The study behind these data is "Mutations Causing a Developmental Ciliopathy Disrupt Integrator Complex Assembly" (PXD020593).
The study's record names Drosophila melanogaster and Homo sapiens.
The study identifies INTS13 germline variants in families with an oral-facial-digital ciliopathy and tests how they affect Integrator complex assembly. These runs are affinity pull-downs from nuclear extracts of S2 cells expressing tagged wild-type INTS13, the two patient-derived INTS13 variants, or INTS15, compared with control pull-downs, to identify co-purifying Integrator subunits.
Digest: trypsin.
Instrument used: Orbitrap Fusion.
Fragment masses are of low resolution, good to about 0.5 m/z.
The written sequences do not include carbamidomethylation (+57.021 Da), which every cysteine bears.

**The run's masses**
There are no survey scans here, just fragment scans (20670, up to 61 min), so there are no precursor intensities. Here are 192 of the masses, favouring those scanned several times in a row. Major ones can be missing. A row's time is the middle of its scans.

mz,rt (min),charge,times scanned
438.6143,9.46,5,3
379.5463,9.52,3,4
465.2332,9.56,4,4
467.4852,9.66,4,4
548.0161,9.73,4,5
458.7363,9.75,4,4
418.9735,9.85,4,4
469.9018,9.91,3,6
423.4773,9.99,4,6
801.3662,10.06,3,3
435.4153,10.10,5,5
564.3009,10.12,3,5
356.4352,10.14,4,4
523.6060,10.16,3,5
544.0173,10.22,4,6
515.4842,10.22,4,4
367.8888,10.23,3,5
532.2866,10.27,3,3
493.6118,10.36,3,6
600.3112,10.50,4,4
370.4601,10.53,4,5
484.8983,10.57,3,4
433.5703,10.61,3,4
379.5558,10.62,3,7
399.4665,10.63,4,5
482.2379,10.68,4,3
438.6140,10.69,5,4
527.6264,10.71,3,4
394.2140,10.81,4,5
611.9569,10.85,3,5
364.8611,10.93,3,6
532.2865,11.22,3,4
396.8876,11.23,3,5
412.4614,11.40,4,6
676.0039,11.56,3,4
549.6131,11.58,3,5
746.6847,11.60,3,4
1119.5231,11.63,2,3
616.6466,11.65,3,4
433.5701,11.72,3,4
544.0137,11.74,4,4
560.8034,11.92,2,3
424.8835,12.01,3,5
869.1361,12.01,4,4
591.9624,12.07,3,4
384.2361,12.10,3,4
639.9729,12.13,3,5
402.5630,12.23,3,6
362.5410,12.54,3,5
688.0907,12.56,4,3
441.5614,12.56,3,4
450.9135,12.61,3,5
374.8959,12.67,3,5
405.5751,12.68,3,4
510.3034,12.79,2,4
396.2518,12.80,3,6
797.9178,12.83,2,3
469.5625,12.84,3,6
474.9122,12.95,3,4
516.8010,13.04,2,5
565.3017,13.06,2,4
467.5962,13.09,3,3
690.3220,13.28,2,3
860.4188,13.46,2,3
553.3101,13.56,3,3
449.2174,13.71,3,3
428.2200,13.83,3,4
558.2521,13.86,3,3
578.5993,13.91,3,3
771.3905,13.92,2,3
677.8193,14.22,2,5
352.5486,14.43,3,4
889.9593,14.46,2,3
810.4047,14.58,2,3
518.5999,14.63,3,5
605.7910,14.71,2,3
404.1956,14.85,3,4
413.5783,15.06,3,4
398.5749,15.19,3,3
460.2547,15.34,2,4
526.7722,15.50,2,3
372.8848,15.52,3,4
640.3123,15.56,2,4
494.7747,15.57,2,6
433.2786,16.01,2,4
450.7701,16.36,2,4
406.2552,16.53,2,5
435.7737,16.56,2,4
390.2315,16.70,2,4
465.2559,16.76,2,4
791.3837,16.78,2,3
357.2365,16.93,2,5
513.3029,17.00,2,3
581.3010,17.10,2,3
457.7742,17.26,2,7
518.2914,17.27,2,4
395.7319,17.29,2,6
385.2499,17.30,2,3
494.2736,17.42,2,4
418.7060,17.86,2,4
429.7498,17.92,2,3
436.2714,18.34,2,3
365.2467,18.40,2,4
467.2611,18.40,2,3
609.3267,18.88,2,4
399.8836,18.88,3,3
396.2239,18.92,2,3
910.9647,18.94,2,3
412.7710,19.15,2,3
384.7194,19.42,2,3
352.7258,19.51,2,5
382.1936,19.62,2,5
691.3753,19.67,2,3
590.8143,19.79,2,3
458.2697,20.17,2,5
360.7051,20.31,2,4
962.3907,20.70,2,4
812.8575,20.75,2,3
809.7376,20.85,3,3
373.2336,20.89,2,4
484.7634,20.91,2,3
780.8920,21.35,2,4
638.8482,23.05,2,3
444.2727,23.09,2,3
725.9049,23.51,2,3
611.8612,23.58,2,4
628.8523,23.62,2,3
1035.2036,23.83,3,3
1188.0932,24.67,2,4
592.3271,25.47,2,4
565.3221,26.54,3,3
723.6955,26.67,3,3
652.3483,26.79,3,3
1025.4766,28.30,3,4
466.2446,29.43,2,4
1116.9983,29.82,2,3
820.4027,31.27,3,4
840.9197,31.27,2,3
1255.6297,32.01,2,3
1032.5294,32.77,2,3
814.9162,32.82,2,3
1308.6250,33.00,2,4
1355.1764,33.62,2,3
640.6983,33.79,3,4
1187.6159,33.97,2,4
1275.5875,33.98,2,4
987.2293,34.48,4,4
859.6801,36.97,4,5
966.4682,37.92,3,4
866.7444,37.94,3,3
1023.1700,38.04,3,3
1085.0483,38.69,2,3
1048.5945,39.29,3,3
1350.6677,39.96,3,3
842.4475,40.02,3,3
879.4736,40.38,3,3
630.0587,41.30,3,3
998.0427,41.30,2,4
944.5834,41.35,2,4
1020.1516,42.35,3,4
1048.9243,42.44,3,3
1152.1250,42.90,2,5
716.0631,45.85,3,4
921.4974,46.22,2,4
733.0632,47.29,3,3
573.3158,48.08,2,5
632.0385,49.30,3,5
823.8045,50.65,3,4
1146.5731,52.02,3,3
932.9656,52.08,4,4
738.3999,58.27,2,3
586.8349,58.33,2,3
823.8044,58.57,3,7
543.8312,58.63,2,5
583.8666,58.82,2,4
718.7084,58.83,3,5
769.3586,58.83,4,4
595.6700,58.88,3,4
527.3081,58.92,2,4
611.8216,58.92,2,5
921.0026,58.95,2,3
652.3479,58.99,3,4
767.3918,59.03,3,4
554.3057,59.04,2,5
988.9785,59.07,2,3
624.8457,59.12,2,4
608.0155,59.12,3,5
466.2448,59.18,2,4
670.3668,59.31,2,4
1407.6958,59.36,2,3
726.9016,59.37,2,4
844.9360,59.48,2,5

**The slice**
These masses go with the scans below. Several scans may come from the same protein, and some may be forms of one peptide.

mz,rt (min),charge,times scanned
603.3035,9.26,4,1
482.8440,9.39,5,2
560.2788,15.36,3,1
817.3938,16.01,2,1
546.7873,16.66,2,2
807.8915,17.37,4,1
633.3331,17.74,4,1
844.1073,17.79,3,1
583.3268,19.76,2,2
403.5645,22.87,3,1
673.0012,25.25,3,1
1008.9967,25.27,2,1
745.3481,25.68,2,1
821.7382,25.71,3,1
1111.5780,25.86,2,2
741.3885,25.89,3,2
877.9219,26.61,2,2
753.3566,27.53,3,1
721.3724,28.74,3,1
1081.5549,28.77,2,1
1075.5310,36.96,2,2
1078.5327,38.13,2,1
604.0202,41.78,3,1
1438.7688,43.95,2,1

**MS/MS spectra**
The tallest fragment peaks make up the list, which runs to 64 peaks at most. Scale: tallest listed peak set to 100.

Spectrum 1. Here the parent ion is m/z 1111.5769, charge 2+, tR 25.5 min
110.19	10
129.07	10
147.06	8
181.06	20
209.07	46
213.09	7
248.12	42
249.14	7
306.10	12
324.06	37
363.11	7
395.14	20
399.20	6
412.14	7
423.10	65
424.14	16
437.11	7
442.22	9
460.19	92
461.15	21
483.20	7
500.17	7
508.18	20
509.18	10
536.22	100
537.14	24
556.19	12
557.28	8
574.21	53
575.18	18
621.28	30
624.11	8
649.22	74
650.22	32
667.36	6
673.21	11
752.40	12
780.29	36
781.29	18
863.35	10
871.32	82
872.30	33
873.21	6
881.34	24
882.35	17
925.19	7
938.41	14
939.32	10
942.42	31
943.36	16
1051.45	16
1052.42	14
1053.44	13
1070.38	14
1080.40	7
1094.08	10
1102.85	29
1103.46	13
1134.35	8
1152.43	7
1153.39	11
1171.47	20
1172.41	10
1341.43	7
Identified fragments: 147.06 = y1, 248.12 = y2, 363.11 = y3, 460.19 = y4, 574.21 = y5, 673.21 = y6, 871.32 = y8, 942.42 = y9, 1070.38 = y10, 1171.47 = y11, 209.07 = b2, 324.06 = b3, 423.10 = b4, 536.22 = b5, 649.22 = b6, 780.29 = b7, 881.34 = b8, 938.41 = b9, 1051.45 = b10, 1152.43 = b11, 129.07 = y1-H2O, 442.22 = y4-H2O, 556.19 = y5-H2O, 306.10 = b3-H2O, 863.35 = b8-H2O, 667.36 = b13-H2O^2, 181.06 = a2, 395.14 = a4, 508.18 = a5, 621.28 = a6, 752.40 = a7, 1103.46 = p-NH3^2, 424.14 = b4 iso1, 461.15 = y4 iso1, 537.14 = b5 iso1, 575.18 = y5 iso1, 650.22 = b6 iso1, 781.29 = b7 iso1, 872.30 = y8 iso1, 882.35 = b8 iso1, 939.32 = b9 iso1, 943.36 = y9 iso1, 1172.41 = y11 iso1
Best match: HADVLIMTGLTQAPTVNPDTK - almost certain
From: Integrator complex subunit 9 (IntS9, Q95TS5)

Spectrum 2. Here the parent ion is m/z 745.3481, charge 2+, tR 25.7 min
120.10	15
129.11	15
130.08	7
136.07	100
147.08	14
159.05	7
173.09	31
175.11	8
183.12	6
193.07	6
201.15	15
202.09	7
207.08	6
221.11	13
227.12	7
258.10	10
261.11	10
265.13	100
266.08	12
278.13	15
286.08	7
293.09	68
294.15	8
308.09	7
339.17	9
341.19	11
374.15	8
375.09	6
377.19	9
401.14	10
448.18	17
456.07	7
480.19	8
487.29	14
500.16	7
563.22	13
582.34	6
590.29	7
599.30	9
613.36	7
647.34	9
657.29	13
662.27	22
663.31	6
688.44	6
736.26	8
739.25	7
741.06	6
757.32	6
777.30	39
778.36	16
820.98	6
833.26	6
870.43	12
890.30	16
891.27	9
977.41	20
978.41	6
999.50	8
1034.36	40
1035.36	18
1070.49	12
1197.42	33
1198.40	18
Identified fragments: 147.08 = y1, 278.13 = y2, 377.19 = y3, 448.18 = y4, 563.22 = y5, 662.27 = y6, 777.30 = y7, 890.30 = y8, 977.41 = y9, 1034.36 = y10, 1197.42 = y11, 599.30 = y11^2, 293.09 = b2, 456.07 = b3, 129.11 = y1-H2O, 261.11 = y2-NH3, 480.19 = y9-H2O^2, 590.29 = y11-H2O^2, 265.13 = a2, 736.26 = p-H2O^2, 663.31 = y6 iso1, 778.36 = y7 iso1, 891.27 = y8 iso1, 978.41 = y9 iso1, 1035.36 = y10 iso1, 1198.40 = y11 iso1
Best match: YEYGSIDVDAVMK - almost certain
From: Integrator complex subunit 9 (IntS9, Q95TS5)

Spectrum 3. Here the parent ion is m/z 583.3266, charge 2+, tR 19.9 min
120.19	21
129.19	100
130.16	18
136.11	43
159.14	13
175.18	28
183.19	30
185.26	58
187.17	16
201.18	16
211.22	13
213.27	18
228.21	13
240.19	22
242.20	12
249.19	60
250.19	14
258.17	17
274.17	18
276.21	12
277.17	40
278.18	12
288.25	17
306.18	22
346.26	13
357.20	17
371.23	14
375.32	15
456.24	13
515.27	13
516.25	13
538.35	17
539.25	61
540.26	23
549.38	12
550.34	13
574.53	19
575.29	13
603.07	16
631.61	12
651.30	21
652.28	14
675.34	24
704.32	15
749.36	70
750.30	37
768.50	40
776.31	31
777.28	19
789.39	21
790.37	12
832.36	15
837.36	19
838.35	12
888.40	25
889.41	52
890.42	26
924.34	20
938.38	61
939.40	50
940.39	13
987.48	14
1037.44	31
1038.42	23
Identified fragments: 346.26 = y3, 675.34 = y6, 776.31 = y7, 889.41 = y8, 277.17 = b2, 129.19 = y1-H2O, 258.17 = y2-NH3, 249.19 = a2, 574.53 = p-H2O^2, 136.11 = immonium Y, 777.28 = y7 iso1, 890.42 = y8 iso1
Best match: IYITSELAQK - highly likely
From: Integrator complex subunit 9 (IntS9, Q95TS5)

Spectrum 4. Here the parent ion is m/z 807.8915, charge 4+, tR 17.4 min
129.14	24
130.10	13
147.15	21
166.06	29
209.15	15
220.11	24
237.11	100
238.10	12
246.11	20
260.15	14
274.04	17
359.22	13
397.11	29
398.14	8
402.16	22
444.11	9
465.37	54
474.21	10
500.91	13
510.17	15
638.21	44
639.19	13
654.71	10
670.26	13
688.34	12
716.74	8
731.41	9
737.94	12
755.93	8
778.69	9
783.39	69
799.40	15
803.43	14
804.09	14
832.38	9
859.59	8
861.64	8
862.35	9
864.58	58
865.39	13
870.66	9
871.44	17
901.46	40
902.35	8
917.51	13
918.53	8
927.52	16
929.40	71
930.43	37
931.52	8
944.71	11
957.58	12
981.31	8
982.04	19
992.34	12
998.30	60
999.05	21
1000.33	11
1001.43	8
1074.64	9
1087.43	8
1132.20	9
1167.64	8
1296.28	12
Identified fragments: 147.15 = y1, 260.15 = y2, 359.22 = y3, 474.21 = y4, 731.41 = y6, 832.38 = y7, 929.40 = y8, 465.37 = y8^2, 500.91 = y9^2, 1087.43 = y10, 917.51 = y17^2, 981.31 = y18^2, 654.71 = y18^3, 1074.64 = y20^2, 716.74 = y20^3, 1132.20 = y21^2, 1167.64 = y22^2, 778.69 = y22^3, 1296.28 = y24^2, 864.58 = y24^3, 998.30 = y27^3, 237.11 = b2, 397.11 = b3, 510.17 = b4, 638.21 = b5, 755.93 = b13^2, 927.52 = b16^2, 957.58 = b26^3, 129.14 = y1-H2O, 861.64 = b15-H2O^2, 209.15 = a2, 803.43 = p-H2O^4, 398.14 = b3 iso1, 639.19 = b5 iso1, 930.43 = y8 iso1
Best match: VHCIQPCADSVKDETISSNSAPTKEDVLK - almost certain
From: Integrator complex subunit 9 (IntS9, Q95TS5)

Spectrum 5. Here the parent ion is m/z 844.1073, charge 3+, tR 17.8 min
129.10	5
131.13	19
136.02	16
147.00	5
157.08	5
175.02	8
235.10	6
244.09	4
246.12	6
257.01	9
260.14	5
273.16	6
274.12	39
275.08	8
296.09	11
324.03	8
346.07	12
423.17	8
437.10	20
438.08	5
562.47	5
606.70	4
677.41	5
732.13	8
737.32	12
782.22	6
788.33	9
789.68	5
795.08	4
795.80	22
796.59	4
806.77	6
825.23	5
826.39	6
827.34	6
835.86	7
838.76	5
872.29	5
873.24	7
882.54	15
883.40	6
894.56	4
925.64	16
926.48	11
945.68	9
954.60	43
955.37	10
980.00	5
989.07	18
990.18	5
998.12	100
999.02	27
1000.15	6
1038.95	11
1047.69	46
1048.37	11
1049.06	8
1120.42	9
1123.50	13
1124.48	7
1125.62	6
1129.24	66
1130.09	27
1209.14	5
Identified fragments: 147.00 = y1, 260.14 = y2, 1123.50 = y10, 562.47 = y10^2, 732.13 = y13^2, 788.33 = y14^2, 882.54 = y16^2, 954.60 = y18^2, 998.12 = y19^2, 1047.69 = y20^2, 1129.24 = y21^2, 1209.14 = y22^2, 274.12 = b2, 437.10 = b3, 795.80 = b22^3, 129.10 = y1-H2O, 945.68 = y18-H2O^2, 989.07 = y19-H2O^2, 246.12 = a2, 1048.37 = b19-H2O^2 or b19-NH3^2, 136.02 = immonium Y, 438.08 = b3 iso1, 1124.48 = y10 iso1
Best match: ICYVSGSSTLTTHPRPINQSALK - almost certain
From: Integrator complex subunit 9 (IntS9, Q95TS5)

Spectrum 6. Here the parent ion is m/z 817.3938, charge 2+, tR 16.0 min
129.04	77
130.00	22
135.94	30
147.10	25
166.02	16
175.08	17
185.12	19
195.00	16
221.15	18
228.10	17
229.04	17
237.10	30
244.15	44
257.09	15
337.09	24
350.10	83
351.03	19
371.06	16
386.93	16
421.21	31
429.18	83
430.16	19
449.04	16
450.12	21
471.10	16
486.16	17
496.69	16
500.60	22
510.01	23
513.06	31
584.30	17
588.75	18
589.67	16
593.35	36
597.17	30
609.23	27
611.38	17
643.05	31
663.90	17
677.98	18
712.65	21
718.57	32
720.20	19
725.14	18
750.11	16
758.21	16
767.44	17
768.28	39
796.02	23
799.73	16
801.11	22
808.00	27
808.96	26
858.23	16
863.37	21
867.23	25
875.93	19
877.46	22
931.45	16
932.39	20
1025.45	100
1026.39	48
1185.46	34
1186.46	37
Identified fragments: 147.10 = y1, 429.18 = y4, 1025.45 = y9, 513.06 = y9^2, 1185.46 = y10, 593.35 = y10^2, 643.05 = y11^2, 221.15 = b2, 350.10 = b3, 449.04 = b4, 609.23 = b5, 129.04 = y1-H2O, 257.09 = y2-H2O, 421.21 = a4, 863.37 = a8, 351.03 = b3 iso1, 430.16 = y4 iso1, 1026.39 = y9 iso1
Best match: YGEVCPANWKPGQK - highly likely
From: Peroxiredoxin 2 (Prx2, Q9V3P0)

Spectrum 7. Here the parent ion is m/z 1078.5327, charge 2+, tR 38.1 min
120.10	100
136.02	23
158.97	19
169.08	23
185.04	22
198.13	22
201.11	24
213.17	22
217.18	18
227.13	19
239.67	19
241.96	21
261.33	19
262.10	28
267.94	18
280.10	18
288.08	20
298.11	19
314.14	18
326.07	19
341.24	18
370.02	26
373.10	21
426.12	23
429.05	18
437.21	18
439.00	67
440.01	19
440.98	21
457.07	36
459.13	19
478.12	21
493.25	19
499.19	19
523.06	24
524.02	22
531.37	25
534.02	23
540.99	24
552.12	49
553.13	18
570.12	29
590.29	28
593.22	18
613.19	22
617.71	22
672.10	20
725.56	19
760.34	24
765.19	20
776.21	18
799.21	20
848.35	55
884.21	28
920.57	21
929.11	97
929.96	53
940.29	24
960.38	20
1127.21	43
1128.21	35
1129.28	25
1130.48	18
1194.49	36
Identified fragments: no assignments
Best match: unknown

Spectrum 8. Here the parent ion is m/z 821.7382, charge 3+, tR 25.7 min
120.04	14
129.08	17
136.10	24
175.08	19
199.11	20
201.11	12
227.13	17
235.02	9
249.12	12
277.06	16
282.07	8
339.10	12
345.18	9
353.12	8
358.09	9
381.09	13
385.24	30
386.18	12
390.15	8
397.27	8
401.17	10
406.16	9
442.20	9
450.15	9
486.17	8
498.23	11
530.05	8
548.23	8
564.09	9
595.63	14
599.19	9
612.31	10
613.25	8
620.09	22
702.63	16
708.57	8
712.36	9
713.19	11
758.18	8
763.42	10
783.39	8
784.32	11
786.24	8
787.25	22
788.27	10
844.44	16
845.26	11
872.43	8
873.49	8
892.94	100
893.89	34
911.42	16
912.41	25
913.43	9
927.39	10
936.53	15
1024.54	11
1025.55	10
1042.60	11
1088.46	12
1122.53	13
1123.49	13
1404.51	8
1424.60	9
Identified fragments: 175.08 = y1, 401.17 = y3, 201.11 = y3^2, 548.23 = y4, 786.24 = y6, 1404.51 = y11, 702.63 = y11^2, 844.44 = y14^2, 892.94 = y15^2, 936.53 = y16^2, 784.32 = y20^3, 227.13 = b2, 390.15 = b3, 758.18 = b14^2, 199.11 = a2, 120.04 = immonium F, 136.10 = immonium Y
Best match: LLYAMSPPSVPQTEYHTFPER - almost certain
From: Large subunit GTPase 1 homolog (Ns3, Q9W590)

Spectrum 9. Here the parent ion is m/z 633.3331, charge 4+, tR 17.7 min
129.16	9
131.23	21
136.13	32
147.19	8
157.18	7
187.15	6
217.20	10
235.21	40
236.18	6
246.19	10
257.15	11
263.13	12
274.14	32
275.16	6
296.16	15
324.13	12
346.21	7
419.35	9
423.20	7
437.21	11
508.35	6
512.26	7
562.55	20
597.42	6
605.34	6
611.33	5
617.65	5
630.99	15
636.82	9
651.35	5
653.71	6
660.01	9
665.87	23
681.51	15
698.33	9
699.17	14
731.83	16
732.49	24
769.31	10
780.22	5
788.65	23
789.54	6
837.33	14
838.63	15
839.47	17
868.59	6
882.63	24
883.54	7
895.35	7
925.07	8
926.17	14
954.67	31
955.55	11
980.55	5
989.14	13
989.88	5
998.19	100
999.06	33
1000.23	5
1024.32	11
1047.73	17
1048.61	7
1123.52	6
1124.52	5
The same neutral mass as scan 5, in a different charge state and at about the same time. Recurring here: that scan's y10, y10^2, y13^2, y14^2, y16^2, y18^2, y19^2 and y20^2.
Identified fragments: 147.19 = y1, 1123.52 = y10, 562.55 = y10^2, 630.99 = y11^2, 681.51 = y12^2, 731.83 = y13^2, 788.65 = y14^2, 839.47 = y15^2, 882.63 = y16^2, 926.17 = y17^2, 954.67 = y18^2, 636.82 = y18^3, 998.19 = y19^2, 665.87 = y19^3, 1047.73 = y20^2, 274.14 = b2, 437.21 = b3, 129.16 = y1-H2O, 989.14 = y19-H2O^2, 605.34 = b5-H2O, 246.19 = a2, 508.35 = a4, 136.13 = immonium Y
Best match: ICYVSGSSTLTTHPRPINQSALK - almost certain
From: Integrator complex subunit 9 (IntS9, Q95TS5)

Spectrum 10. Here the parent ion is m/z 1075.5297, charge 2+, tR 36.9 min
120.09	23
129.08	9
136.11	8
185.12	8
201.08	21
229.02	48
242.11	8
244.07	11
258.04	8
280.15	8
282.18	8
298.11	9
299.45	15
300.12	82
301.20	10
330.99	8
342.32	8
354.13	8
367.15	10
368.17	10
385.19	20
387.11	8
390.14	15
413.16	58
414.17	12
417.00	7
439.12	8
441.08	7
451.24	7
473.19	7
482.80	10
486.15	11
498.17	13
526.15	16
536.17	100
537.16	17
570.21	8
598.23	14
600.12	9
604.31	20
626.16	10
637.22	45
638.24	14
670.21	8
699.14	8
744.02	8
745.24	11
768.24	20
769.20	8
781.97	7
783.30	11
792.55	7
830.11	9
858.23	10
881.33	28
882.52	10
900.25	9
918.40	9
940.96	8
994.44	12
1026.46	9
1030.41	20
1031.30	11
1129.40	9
Identified fragments: 439.12 = y3, 536.17 = y4, 637.22 = y5, 768.24 = y6, 994.44 = y8, 229.02 = b2, 300.12 = b3, 413.16 = b4, 526.15 = b5, 783.30 = b7, 129.08 = y1-H2O, 258.04 = y2-H2O, 201.08 = a2, 385.19 = a4, 498.17 = a5, 881.33 = y7 or b8-NH3, 136.11 = immonium Y, 414.17 = b4 iso1, 537.16 = y4 iso1, 638.24 = y5 iso1, 769.20 = y6 iso1
Best match: DLALLQEDEEILMTPYEK - almost certain
From: Large subunit GTPase 1 homolog (Ns3, Q9W590)

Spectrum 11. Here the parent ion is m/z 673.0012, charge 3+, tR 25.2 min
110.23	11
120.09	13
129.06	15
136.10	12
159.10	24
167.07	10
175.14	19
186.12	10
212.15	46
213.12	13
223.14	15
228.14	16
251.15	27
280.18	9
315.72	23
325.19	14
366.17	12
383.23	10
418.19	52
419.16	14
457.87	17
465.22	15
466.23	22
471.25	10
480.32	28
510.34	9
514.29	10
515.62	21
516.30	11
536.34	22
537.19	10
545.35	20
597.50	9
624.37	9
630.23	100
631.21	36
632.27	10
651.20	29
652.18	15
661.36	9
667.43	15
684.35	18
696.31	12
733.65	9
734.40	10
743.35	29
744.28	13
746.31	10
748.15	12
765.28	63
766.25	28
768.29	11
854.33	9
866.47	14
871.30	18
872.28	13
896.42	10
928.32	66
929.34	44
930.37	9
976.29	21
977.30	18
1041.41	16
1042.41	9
Identified fragments: 175.14 = y1, 418.19 = y3, 630.23 = y5, 315.72 = y5^2, 743.35 = y6, 871.30 = y7, 928.32 = y8, 1041.41 = y9, 251.15 = b2, 366.17 = b3, 465.22 = b4, 651.20 = b6, 765.28 = b7, 383.23 = b7^2, 976.29 = b9, 545.35 = b10^2, 854.33 = y7-NH3, 223.14 = a2, 536.34 = b5 or b10-H2O^2, 159.10 = immonium W, 419.16 = y3 iso1, 631.21 = y5 iso1, 652.18 = b6 iso1, 744.28 = y6 iso1, 766.25 = b7 iso1, 929.34 = y8 iso1, 1042.41 = y9 iso1
Best match: HLDVADNPNLGQLPDGWR - almost certain
From: Common Dpr-interacting protein (cDIP, Q9VDD5)

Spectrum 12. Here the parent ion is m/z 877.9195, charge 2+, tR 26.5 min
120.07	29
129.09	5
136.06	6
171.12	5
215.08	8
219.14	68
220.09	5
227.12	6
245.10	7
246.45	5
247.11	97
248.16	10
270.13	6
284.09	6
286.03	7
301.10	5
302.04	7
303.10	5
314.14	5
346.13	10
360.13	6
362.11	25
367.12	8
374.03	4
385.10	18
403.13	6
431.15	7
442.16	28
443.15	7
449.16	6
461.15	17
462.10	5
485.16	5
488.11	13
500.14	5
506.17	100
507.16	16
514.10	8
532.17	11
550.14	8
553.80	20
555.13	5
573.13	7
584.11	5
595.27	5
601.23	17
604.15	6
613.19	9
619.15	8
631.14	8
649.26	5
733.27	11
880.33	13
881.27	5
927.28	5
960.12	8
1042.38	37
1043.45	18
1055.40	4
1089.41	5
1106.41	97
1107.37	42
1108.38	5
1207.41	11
Identified fragments: 506.17 = y4, 619.15 = y5, 733.27 = y6, 880.33 = y7, 1106.41 = y9, 553.80 = y9^2, 1207.41 = y10, 247.11 = b2, 346.13 = b3, 461.15 = b4, 649.26 = b6, 129.09 = y1-H2O, 245.10 = y2-NH3, 488.11 = y4-H2O, 601.23 = y5-H2O, 1089.41 = y9-NH3, 631.14 = b6-H2O, 219.14 = a2, 120.07 = immonium F, 462.10 = b4 iso1, 507.16 = y4 iso1, 881.27 = y7 iso1, 1107.37 = y9 iso1
Best match: VFVDSTPEFNLPM[Oxidation]DK - almost certain
From: Integrator complex subunit 9 (IntS9, Q95TS5)

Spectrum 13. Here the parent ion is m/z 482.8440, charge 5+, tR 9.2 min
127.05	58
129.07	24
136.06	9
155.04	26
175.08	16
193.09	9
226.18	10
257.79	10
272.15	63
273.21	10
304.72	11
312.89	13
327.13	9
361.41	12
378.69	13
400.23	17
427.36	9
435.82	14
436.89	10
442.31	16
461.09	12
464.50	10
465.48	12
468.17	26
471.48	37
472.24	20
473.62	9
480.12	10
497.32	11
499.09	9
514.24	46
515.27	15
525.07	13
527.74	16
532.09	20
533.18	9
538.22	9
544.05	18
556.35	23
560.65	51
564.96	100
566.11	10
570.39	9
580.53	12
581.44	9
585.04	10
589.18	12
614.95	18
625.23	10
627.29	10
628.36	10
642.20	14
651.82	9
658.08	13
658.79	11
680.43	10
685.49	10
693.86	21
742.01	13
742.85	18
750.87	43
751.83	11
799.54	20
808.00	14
Identified fragments: 175.08 = y1, 272.15 = y2, 400.23 = y3, 514.24 = y4, 257.79 = y4^2, 471.48 = y8^2, 627.29 = y11^2, 155.04 = b2, 327.13 = b6^2, 127.05 = a2, 136.06 = immonium Y, 515.27 = y4 iso1
Best match: GPMRPNQGYRPQSANNQNKPR - almost certain
From: Trailer hitch, isoform H (tral, M9PF20)

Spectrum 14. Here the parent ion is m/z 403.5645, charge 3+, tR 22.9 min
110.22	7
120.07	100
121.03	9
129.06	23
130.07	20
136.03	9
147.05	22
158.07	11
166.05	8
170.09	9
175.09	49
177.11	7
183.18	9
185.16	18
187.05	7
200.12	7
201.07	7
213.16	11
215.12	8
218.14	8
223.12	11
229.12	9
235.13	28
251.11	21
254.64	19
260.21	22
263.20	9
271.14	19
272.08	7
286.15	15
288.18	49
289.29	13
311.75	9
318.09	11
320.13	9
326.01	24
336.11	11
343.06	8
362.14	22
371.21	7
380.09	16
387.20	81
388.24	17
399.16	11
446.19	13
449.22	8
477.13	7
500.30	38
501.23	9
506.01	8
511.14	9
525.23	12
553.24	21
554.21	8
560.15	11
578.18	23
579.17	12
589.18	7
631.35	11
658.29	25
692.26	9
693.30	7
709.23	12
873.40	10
Identified fragments: 175.09 = y1, 288.18 = y2, 387.20 = y3, 500.30 = y4, 631.35 = y5, 873.40 = y7, 506.01 = y8^2, 336.11 = b3, 449.22 = b4, 578.18 = b5, 709.23 = b6, 158.07 = y1-NH3, 271.14 = y2-NH3, 318.09 = b3-H2O, 110.22 = immonium H, 388.24 = y3 iso1, 501.23 = y4 iso1, 579.17 = b5 iso1
Best match: TPHLEMLVLR - almost certain
From: Common Dpr-interacting protein (cDIP, Q9VDD5)

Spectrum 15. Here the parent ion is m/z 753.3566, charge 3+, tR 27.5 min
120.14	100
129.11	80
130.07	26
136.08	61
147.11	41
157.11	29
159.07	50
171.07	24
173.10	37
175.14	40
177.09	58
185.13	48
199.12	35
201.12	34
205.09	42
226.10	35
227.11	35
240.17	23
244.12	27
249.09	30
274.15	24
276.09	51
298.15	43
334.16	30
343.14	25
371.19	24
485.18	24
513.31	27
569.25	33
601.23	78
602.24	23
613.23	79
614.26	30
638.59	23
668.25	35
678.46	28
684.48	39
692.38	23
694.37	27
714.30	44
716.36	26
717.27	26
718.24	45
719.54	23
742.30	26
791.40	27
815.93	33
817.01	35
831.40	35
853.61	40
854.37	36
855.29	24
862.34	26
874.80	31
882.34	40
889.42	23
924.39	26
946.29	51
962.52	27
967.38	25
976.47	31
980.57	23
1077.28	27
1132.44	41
Identified fragments: 175.14 = y1, 274.15 = y2, 601.23 = y5, 714.30 = y6, 976.47 = y8, 889.42 = y16^2, 205.09 = b2, 334.16 = b3, 157.11 = y1-H2O, 694.37 = y12-H2O^2, 177.09 = a2, 120.14 = immonium F, 602.24 = y5 iso1
Best match: GFEFAGEDEKATFDLPTEVR - almost certain
From: Common Dpr-interacting protein (cDIP, Q9VDD5)

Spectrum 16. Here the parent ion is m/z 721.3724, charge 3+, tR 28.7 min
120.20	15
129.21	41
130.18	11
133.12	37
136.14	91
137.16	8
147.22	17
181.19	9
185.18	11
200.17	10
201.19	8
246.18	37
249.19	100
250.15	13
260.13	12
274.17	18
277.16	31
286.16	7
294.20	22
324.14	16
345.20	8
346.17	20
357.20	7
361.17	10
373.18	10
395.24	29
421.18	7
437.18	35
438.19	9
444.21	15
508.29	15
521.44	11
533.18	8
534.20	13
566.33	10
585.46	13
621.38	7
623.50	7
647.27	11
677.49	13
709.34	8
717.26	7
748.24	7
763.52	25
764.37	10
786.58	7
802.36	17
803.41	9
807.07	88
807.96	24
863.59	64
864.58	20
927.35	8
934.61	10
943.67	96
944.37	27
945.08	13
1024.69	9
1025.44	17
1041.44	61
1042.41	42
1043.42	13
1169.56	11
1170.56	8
Identified fragments: 147.22 = y1, 294.20 = y2, 395.24 = y3, 508.29 = y4, 621.38 = y5, 944.37 = y7, 1041.44 = y8, 521.44 = y8^2, 1169.56 = y9, 585.46 = y9^2, 677.49 = y11^2, 763.52 = y13^2, 807.07 = y14^2, 863.59 = y15^2, 943.67 = y16^2, 1025.44 = y17^2, 277.16 = b2, 437.18 = b3, 249.19 = a2, 120.20 = immonium F, 136.14 = immonium Y, 438.19 = b3 iso1, 1042.41 = y8 iso1, 1170.56 = y9 iso1
Best match: LYCLSGDLAKPCYIITFK - almost certain
From: Integrator complex subunit 9 (IntS9, Q95TS5)

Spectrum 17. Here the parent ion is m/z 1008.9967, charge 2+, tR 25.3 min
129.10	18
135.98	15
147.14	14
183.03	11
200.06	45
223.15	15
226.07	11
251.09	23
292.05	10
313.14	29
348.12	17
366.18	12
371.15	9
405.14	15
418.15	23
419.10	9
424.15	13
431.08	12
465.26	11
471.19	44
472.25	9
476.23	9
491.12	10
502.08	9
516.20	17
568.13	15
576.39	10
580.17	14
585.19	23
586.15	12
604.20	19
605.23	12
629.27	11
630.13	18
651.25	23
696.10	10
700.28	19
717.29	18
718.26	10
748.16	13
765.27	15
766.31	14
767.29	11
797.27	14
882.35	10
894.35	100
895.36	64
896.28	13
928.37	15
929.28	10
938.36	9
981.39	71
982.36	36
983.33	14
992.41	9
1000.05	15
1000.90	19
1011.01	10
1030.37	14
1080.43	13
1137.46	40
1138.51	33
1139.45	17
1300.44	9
The same neutral mass as scan 11, at another charge and at about the same time. Recurring here: scan 11's b2, b3, b4, b6, b7, y3, y5 and y8.
Identified fragments: 418.15 = y3, 630.13 = y5, 928.37 = y8, 251.09 = b2, 366.18 = b3, 465.26 = b4, 651.25 = b6, 765.27 = b7, 516.20 = y4-NH3, 348.12 = b3-H2O, 223.15 = a2, 1000.05 = p-H2O^2, 929.28 = y8 iso1
Best match: HLDVADNPNLGQLPDGWR - highly likely
From: Common Dpr-interacting protein (cDIP, Q9VDD5)

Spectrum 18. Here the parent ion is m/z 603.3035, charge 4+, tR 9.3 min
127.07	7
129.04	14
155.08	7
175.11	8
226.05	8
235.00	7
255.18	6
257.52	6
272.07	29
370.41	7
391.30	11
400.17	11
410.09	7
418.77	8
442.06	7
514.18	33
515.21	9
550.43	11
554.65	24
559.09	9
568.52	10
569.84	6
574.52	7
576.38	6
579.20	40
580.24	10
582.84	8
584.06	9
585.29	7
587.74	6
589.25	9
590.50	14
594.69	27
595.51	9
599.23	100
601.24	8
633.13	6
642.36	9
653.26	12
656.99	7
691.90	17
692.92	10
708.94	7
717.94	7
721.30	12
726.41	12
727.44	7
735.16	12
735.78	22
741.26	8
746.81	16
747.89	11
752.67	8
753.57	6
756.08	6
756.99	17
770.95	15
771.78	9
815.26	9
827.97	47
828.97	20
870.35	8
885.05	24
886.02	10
Same neutral mass as scan 13, in a different charge state and at about the same time. The peaks in common include scan 13's b2, y1, y2, y3 and y4.
Identified fragments: 175.11 = y1, 272.07 = y2, 400.17 = y3, 514.18 = y4, 642.36 = y5, 870.35 = y7, 815.26 = y14^2, 155.08 = b2, 442.06 = b4, 653.26 = b6, 391.30 = b7^2, 691.90 = b12^2, 735.78 = b13^2, 770.95 = b14^2, 827.97 = b15^2, 885.05 = b16^2, 590.50 = b16^3, 726.41 = b13-H2O^2, 127.07 = a2, 579.20 = b10^2 or y10^2, 515.21 = y4 iso1
Best match: GPMRPNQGYRPQSANNQNKPR - almost certain
From: Trailer hitch, isoform H (tral, M9PF20)

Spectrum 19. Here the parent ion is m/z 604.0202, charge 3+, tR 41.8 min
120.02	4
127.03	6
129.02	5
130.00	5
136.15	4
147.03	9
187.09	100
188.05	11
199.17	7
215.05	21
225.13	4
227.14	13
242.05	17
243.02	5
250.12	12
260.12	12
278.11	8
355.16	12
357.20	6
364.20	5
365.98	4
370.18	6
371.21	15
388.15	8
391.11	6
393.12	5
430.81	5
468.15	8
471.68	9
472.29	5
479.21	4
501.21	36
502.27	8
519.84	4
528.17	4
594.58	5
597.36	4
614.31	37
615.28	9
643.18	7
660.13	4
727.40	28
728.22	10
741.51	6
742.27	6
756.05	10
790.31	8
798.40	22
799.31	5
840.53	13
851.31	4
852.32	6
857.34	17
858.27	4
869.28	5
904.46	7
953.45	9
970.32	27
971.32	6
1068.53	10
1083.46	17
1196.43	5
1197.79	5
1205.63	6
Identified fragments: 147.03 = y1, 260.12 = y2, 388.15 = y3, 501.21 = y4, 614.31 = y5, 727.40 = y6, 364.20 = y6^2, 840.53 = y7, 953.45 = y8, 1068.53 = y9, 1205.63 = y10, 660.13 = y11^2, 741.51 = y12^2, 798.40 = y13^2, 215.05 = b2, 742.27 = b6, 857.34 = b7, 970.32 = b8, 1083.46 = b9, 1196.43 = b10, 129.02 = y1-H2O, 130.00 = y1-NH3, 242.05 = y2-H2O, 370.18 = y3-H2O, 371.21 = y3-NH3, 597.36 = y5-NH3, 187.09 = a2, 502.27 = y4 iso1, 615.28 = y5 iso1, 728.22 = y6 iso1, 858.27 = b7 iso1, 971.32 = b8 iso1
Best match: DVNYLHDLLLLLQIK - almost certain
From: Transcription factor Ken (ken, O77459)

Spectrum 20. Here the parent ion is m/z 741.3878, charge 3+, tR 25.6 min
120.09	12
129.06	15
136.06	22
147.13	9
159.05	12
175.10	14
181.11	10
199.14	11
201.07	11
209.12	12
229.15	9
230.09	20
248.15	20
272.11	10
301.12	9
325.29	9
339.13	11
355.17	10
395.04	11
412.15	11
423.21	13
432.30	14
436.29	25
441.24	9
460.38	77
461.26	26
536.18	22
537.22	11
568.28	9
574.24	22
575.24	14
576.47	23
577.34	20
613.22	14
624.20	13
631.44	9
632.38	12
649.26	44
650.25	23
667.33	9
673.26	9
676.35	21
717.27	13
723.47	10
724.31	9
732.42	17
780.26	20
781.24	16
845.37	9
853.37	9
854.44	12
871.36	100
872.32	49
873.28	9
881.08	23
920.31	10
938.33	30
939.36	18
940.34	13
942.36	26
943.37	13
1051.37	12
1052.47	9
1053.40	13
The same neutral mass as scan 1, at another charge and at about the same time. Shared peaks include that scan's b10, y1, y2, y4, y5, y6, y8 and y9.
Identified fragments: 147.13 = y1, 248.15 = y2, 460.38 = y4, 574.24 = y5, 673.26 = y6, 871.36 = y8, 436.29 = y8^2, 942.36 = y9, 209.12 = b2, 423.21 = b4, 536.18 = b5, 649.26 = b6, 325.29 = b6^2, 780.26 = b7, 441.24 = b8^2, 938.33 = b9, 1051.37 = b10, 676.35 = b13^2, 129.06 = y1-H2O, 230.09 = y2-H2O, 920.31 = b9-H2O, 181.11 = a2, 853.37 = y8-H2O or a8, 461.26 = y4 iso1, 650.25 = b6 iso1, 872.32 = y8 iso1, 939.36 = b9 iso1, 943.37 = y9 iso1, 1052.47 = b10 iso1
Best match: HADVLIMTGLTQAPTVNPDTK - almost certain
From: Integrator complex subunit 9 (IntS9, Q95TS5)

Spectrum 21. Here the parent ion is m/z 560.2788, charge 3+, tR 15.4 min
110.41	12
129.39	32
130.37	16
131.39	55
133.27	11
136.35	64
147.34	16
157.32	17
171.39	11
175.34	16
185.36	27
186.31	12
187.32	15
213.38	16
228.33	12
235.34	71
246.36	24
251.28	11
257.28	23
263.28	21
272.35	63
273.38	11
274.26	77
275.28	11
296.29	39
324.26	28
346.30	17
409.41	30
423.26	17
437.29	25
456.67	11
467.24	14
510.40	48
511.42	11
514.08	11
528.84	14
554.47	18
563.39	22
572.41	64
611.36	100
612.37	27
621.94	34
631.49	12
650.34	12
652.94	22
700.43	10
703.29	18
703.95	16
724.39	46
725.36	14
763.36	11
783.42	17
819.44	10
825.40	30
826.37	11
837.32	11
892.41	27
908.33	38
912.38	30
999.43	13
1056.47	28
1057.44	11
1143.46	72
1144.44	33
Relative to scan 5, this peptide measures about 851.49 Da lighter. The peaks in common include that scan's b2 and b3. Moved by the same mass, divided by the ion's charge: scan 5's y10 to 272.35 (y2 here), y16^2 to 456.67 (y8^2 here), y18^2 to 528.84 (y10^2 here), y19^2 to 572.41 (y11^2 here), y20^2 to 621.94 (y12^2 here).
Identified fragments: 175.34 = y1, 272.35 = y2, 409.41 = y3, 510.40 = y4, 611.36 = y5, 724.39 = y6, 825.40 = y7, 912.38 = y8, 456.67 = y8^2, 999.43 = y9, 1056.47 = y10, 528.84 = y10^2, 1143.46 = y11, 572.41 = y11^2, 621.94 = y12^2, 703.29 = y13^2, 783.42 = y14^2, 274.26 = b2, 437.29 = b3, 554.47 = p-H2O^3, 136.35 = immonium Y, 511.42 = y4 iso1, 612.37 = y5 iso1, 725.36 = y6 iso1, 826.37 = y7 iso1, 1057.44 = y10 iso1, 1144.44 = y11 iso1
Best match: ICYVSGSSTLTTHPR - almost certain
From: Integrator complex subunit 9 (IntS9, Q95TS5)

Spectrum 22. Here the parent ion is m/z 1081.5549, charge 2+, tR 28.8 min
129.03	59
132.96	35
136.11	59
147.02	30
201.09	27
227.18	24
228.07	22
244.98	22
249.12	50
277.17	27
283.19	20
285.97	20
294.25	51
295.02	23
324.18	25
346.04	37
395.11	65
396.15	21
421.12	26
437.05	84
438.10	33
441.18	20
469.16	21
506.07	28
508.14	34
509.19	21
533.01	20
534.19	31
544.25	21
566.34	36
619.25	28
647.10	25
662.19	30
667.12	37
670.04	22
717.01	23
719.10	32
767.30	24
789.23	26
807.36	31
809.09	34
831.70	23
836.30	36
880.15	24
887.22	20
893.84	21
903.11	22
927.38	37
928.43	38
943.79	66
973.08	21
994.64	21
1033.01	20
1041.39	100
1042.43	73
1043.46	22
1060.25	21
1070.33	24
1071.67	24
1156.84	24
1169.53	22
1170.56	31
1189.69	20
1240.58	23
Same neutral mass as scan 16, in a different charge state and at about the same time. Recurring here: that scan's b3, y1, y2, y3, y4, y8, y9 and y14^2.
Identified fragments: 147.02 = y1, 294.25 = y2, 395.11 = y3, 508.14 = y4, 1041.39 = y8, 1169.53 = y9, 1240.58 = y10, 807.36 = y14^2, 277.17 = b2, 437.05 = b3, 809.09 = b7, 129.03 = y1-H2O, 767.30 = y6-NH3, 927.38 = y7-NH3, 619.25 = b5-H2O, 249.12 = a2, 136.11 = immonium Y, 396.15 = y3 iso1, 438.10 = b3 iso1, 1042.43 = y8 iso1
Best match: LYCLSGDLAKPCYIITFK - almost certain
From: Integrator complex subunit 9 (IntS9, Q95TS5)

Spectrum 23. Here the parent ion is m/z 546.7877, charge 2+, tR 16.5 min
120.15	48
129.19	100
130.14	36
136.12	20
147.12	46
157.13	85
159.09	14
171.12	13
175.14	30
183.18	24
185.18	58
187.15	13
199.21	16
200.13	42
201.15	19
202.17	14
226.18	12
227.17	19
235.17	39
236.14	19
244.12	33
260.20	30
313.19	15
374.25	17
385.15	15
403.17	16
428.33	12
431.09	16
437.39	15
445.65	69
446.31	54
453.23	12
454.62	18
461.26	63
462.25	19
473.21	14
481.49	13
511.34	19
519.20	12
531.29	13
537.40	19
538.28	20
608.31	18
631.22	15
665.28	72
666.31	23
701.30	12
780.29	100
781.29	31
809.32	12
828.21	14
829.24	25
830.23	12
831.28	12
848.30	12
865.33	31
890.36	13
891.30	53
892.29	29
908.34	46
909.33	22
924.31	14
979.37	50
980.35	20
Identified fragments: 147.12 = y1, 260.20 = y2, 374.25 = y3, 461.26 = y4, 608.31 = y5, 665.28 = y6, 780.29 = y7, 908.34 = y8, 979.37 = y9, 185.18 = b2, 313.19 = b3, 428.33 = b4, 129.19 = y1-H2O, 890.36 = y8-H2O, 701.30 = b7-H2O, 157.13 = a2, 120.15 = immonium F, 462.25 = y4 iso1, 666.31 = y6 iso1, 781.29 = y7 iso1, 909.33 = y8 iso1, 980.35 = y9 iso1
Best match: LAQDGFSNIK - almost certain
From: Integrator complex subunit 9 (IntS9, Q95TS5)

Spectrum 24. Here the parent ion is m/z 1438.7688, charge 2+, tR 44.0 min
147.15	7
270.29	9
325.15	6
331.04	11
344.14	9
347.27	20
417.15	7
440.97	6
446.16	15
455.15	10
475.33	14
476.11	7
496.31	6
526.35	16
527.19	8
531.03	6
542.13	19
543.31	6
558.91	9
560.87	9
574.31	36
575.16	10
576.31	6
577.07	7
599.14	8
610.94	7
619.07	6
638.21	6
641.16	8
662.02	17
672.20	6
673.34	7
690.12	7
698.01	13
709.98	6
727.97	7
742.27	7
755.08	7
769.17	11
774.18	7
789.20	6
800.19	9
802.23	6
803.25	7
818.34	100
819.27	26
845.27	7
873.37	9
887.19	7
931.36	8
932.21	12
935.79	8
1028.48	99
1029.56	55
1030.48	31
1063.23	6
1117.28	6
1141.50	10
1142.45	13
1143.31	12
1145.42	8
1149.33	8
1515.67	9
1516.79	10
Identified fragments: 147.15 = y1, 347.27 = y3, 475.33 = y4, 574.31 = y5, 818.34 = y7, 931.36 = y8, 1028.48 = y9, 1141.50 = y10, 1515.67 = y13, 690.12 = b6, 803.25 = b7, 455.15 = b4-H2O, 672.20 = b6-H2O, 662.02 = a6, 575.16 = y5 iso1, 819.27 = y7 iso1, 1029.56 = y9 iso1, 1516.79 = y13 iso1
Best match: IMLDCGLTEQTVLNFLPLPFVQSLK - highly likely
From: Integrator complex subunit 9 (IntS9, Q95TS5)

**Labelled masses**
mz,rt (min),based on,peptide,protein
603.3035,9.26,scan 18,GPMRPNQGYRPQSANNQNKPR,tral
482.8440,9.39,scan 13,GPMRPNQGYRPQSANNQNKPR,tral
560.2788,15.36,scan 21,ICYVSGSSTLTTHPR,IntS9
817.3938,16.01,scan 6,YGEVCPANWKPGQK,Prx2
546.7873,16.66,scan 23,LAQDGFSNIK,IntS9
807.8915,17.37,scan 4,VHCIQPCADSVKDETISSNSAPTKEDVLK,IntS9
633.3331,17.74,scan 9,ICYVSGSSTLTTHPRPINQSALK,IntS9
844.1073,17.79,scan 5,ICYVSGSSTLTTHPRPINQSALK,IntS9
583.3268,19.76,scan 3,IYITSELAQK,IntS9
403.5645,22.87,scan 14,TPHLEMLVLR,cDIP
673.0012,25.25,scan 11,HLDVADNPNLGQLPDGWR,cDIP
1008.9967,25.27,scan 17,HLDVADNPNLGQLPDGWR,cDIP
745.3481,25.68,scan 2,YEYGSIDVDAVMK,IntS9
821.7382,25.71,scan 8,LLYAMSPPSVPQTEYHTFPER,Ns3
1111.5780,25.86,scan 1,HADVLIMTGLTQAPTVNPDTK,IntS9
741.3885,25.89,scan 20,HADVLIMTGLTQAPTVNPDTK,IntS9
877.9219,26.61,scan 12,VFVDSTPEFNLPM[Oxidation]DK,IntS9
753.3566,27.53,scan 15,GFEFAGEDEKATFDLPTEVR,cDIP
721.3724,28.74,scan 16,LYCLSGDLAKPCYIITFK,IntS9
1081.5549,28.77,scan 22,LYCLSGDLAKPCYIITFK,IntS9
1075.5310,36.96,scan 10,DLALLQEDEEILMTPYEK,Ns3
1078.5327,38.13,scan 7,unassigned,-
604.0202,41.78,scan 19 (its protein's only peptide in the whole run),DVNYLHDLLLLLQIK,ken (rests on one peptide)
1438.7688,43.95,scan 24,IMLDCGLTEQTVLNFLPLPFVQSLK,IntS9

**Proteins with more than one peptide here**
- Scans 1, 2, 3, 4, 5, 9, 12, 16, 20, 21, 22, 23 and 24: 10 peptides of Integrator complex subunit 9 (IntS9, Q95TS5). These scans cover residues 3-20, 24-48, 76-90, 233-276, 514-523, 548-576, 580-592 and 594-603 of its 654 residues.
- Scans 8 and 10: 2 peptides of Large subunit GTPase 1 homolog (Ns3, Q9W590). These scans cover residues 143-160 and 495-515 of its 606 residues.
- Scans 11, 14, 15 and 17: 3 peptides of Common Dpr-interacting protein (cDIP, Q9VDD5). These scans cover residues 60-79 and 350-377 of its 554 residues.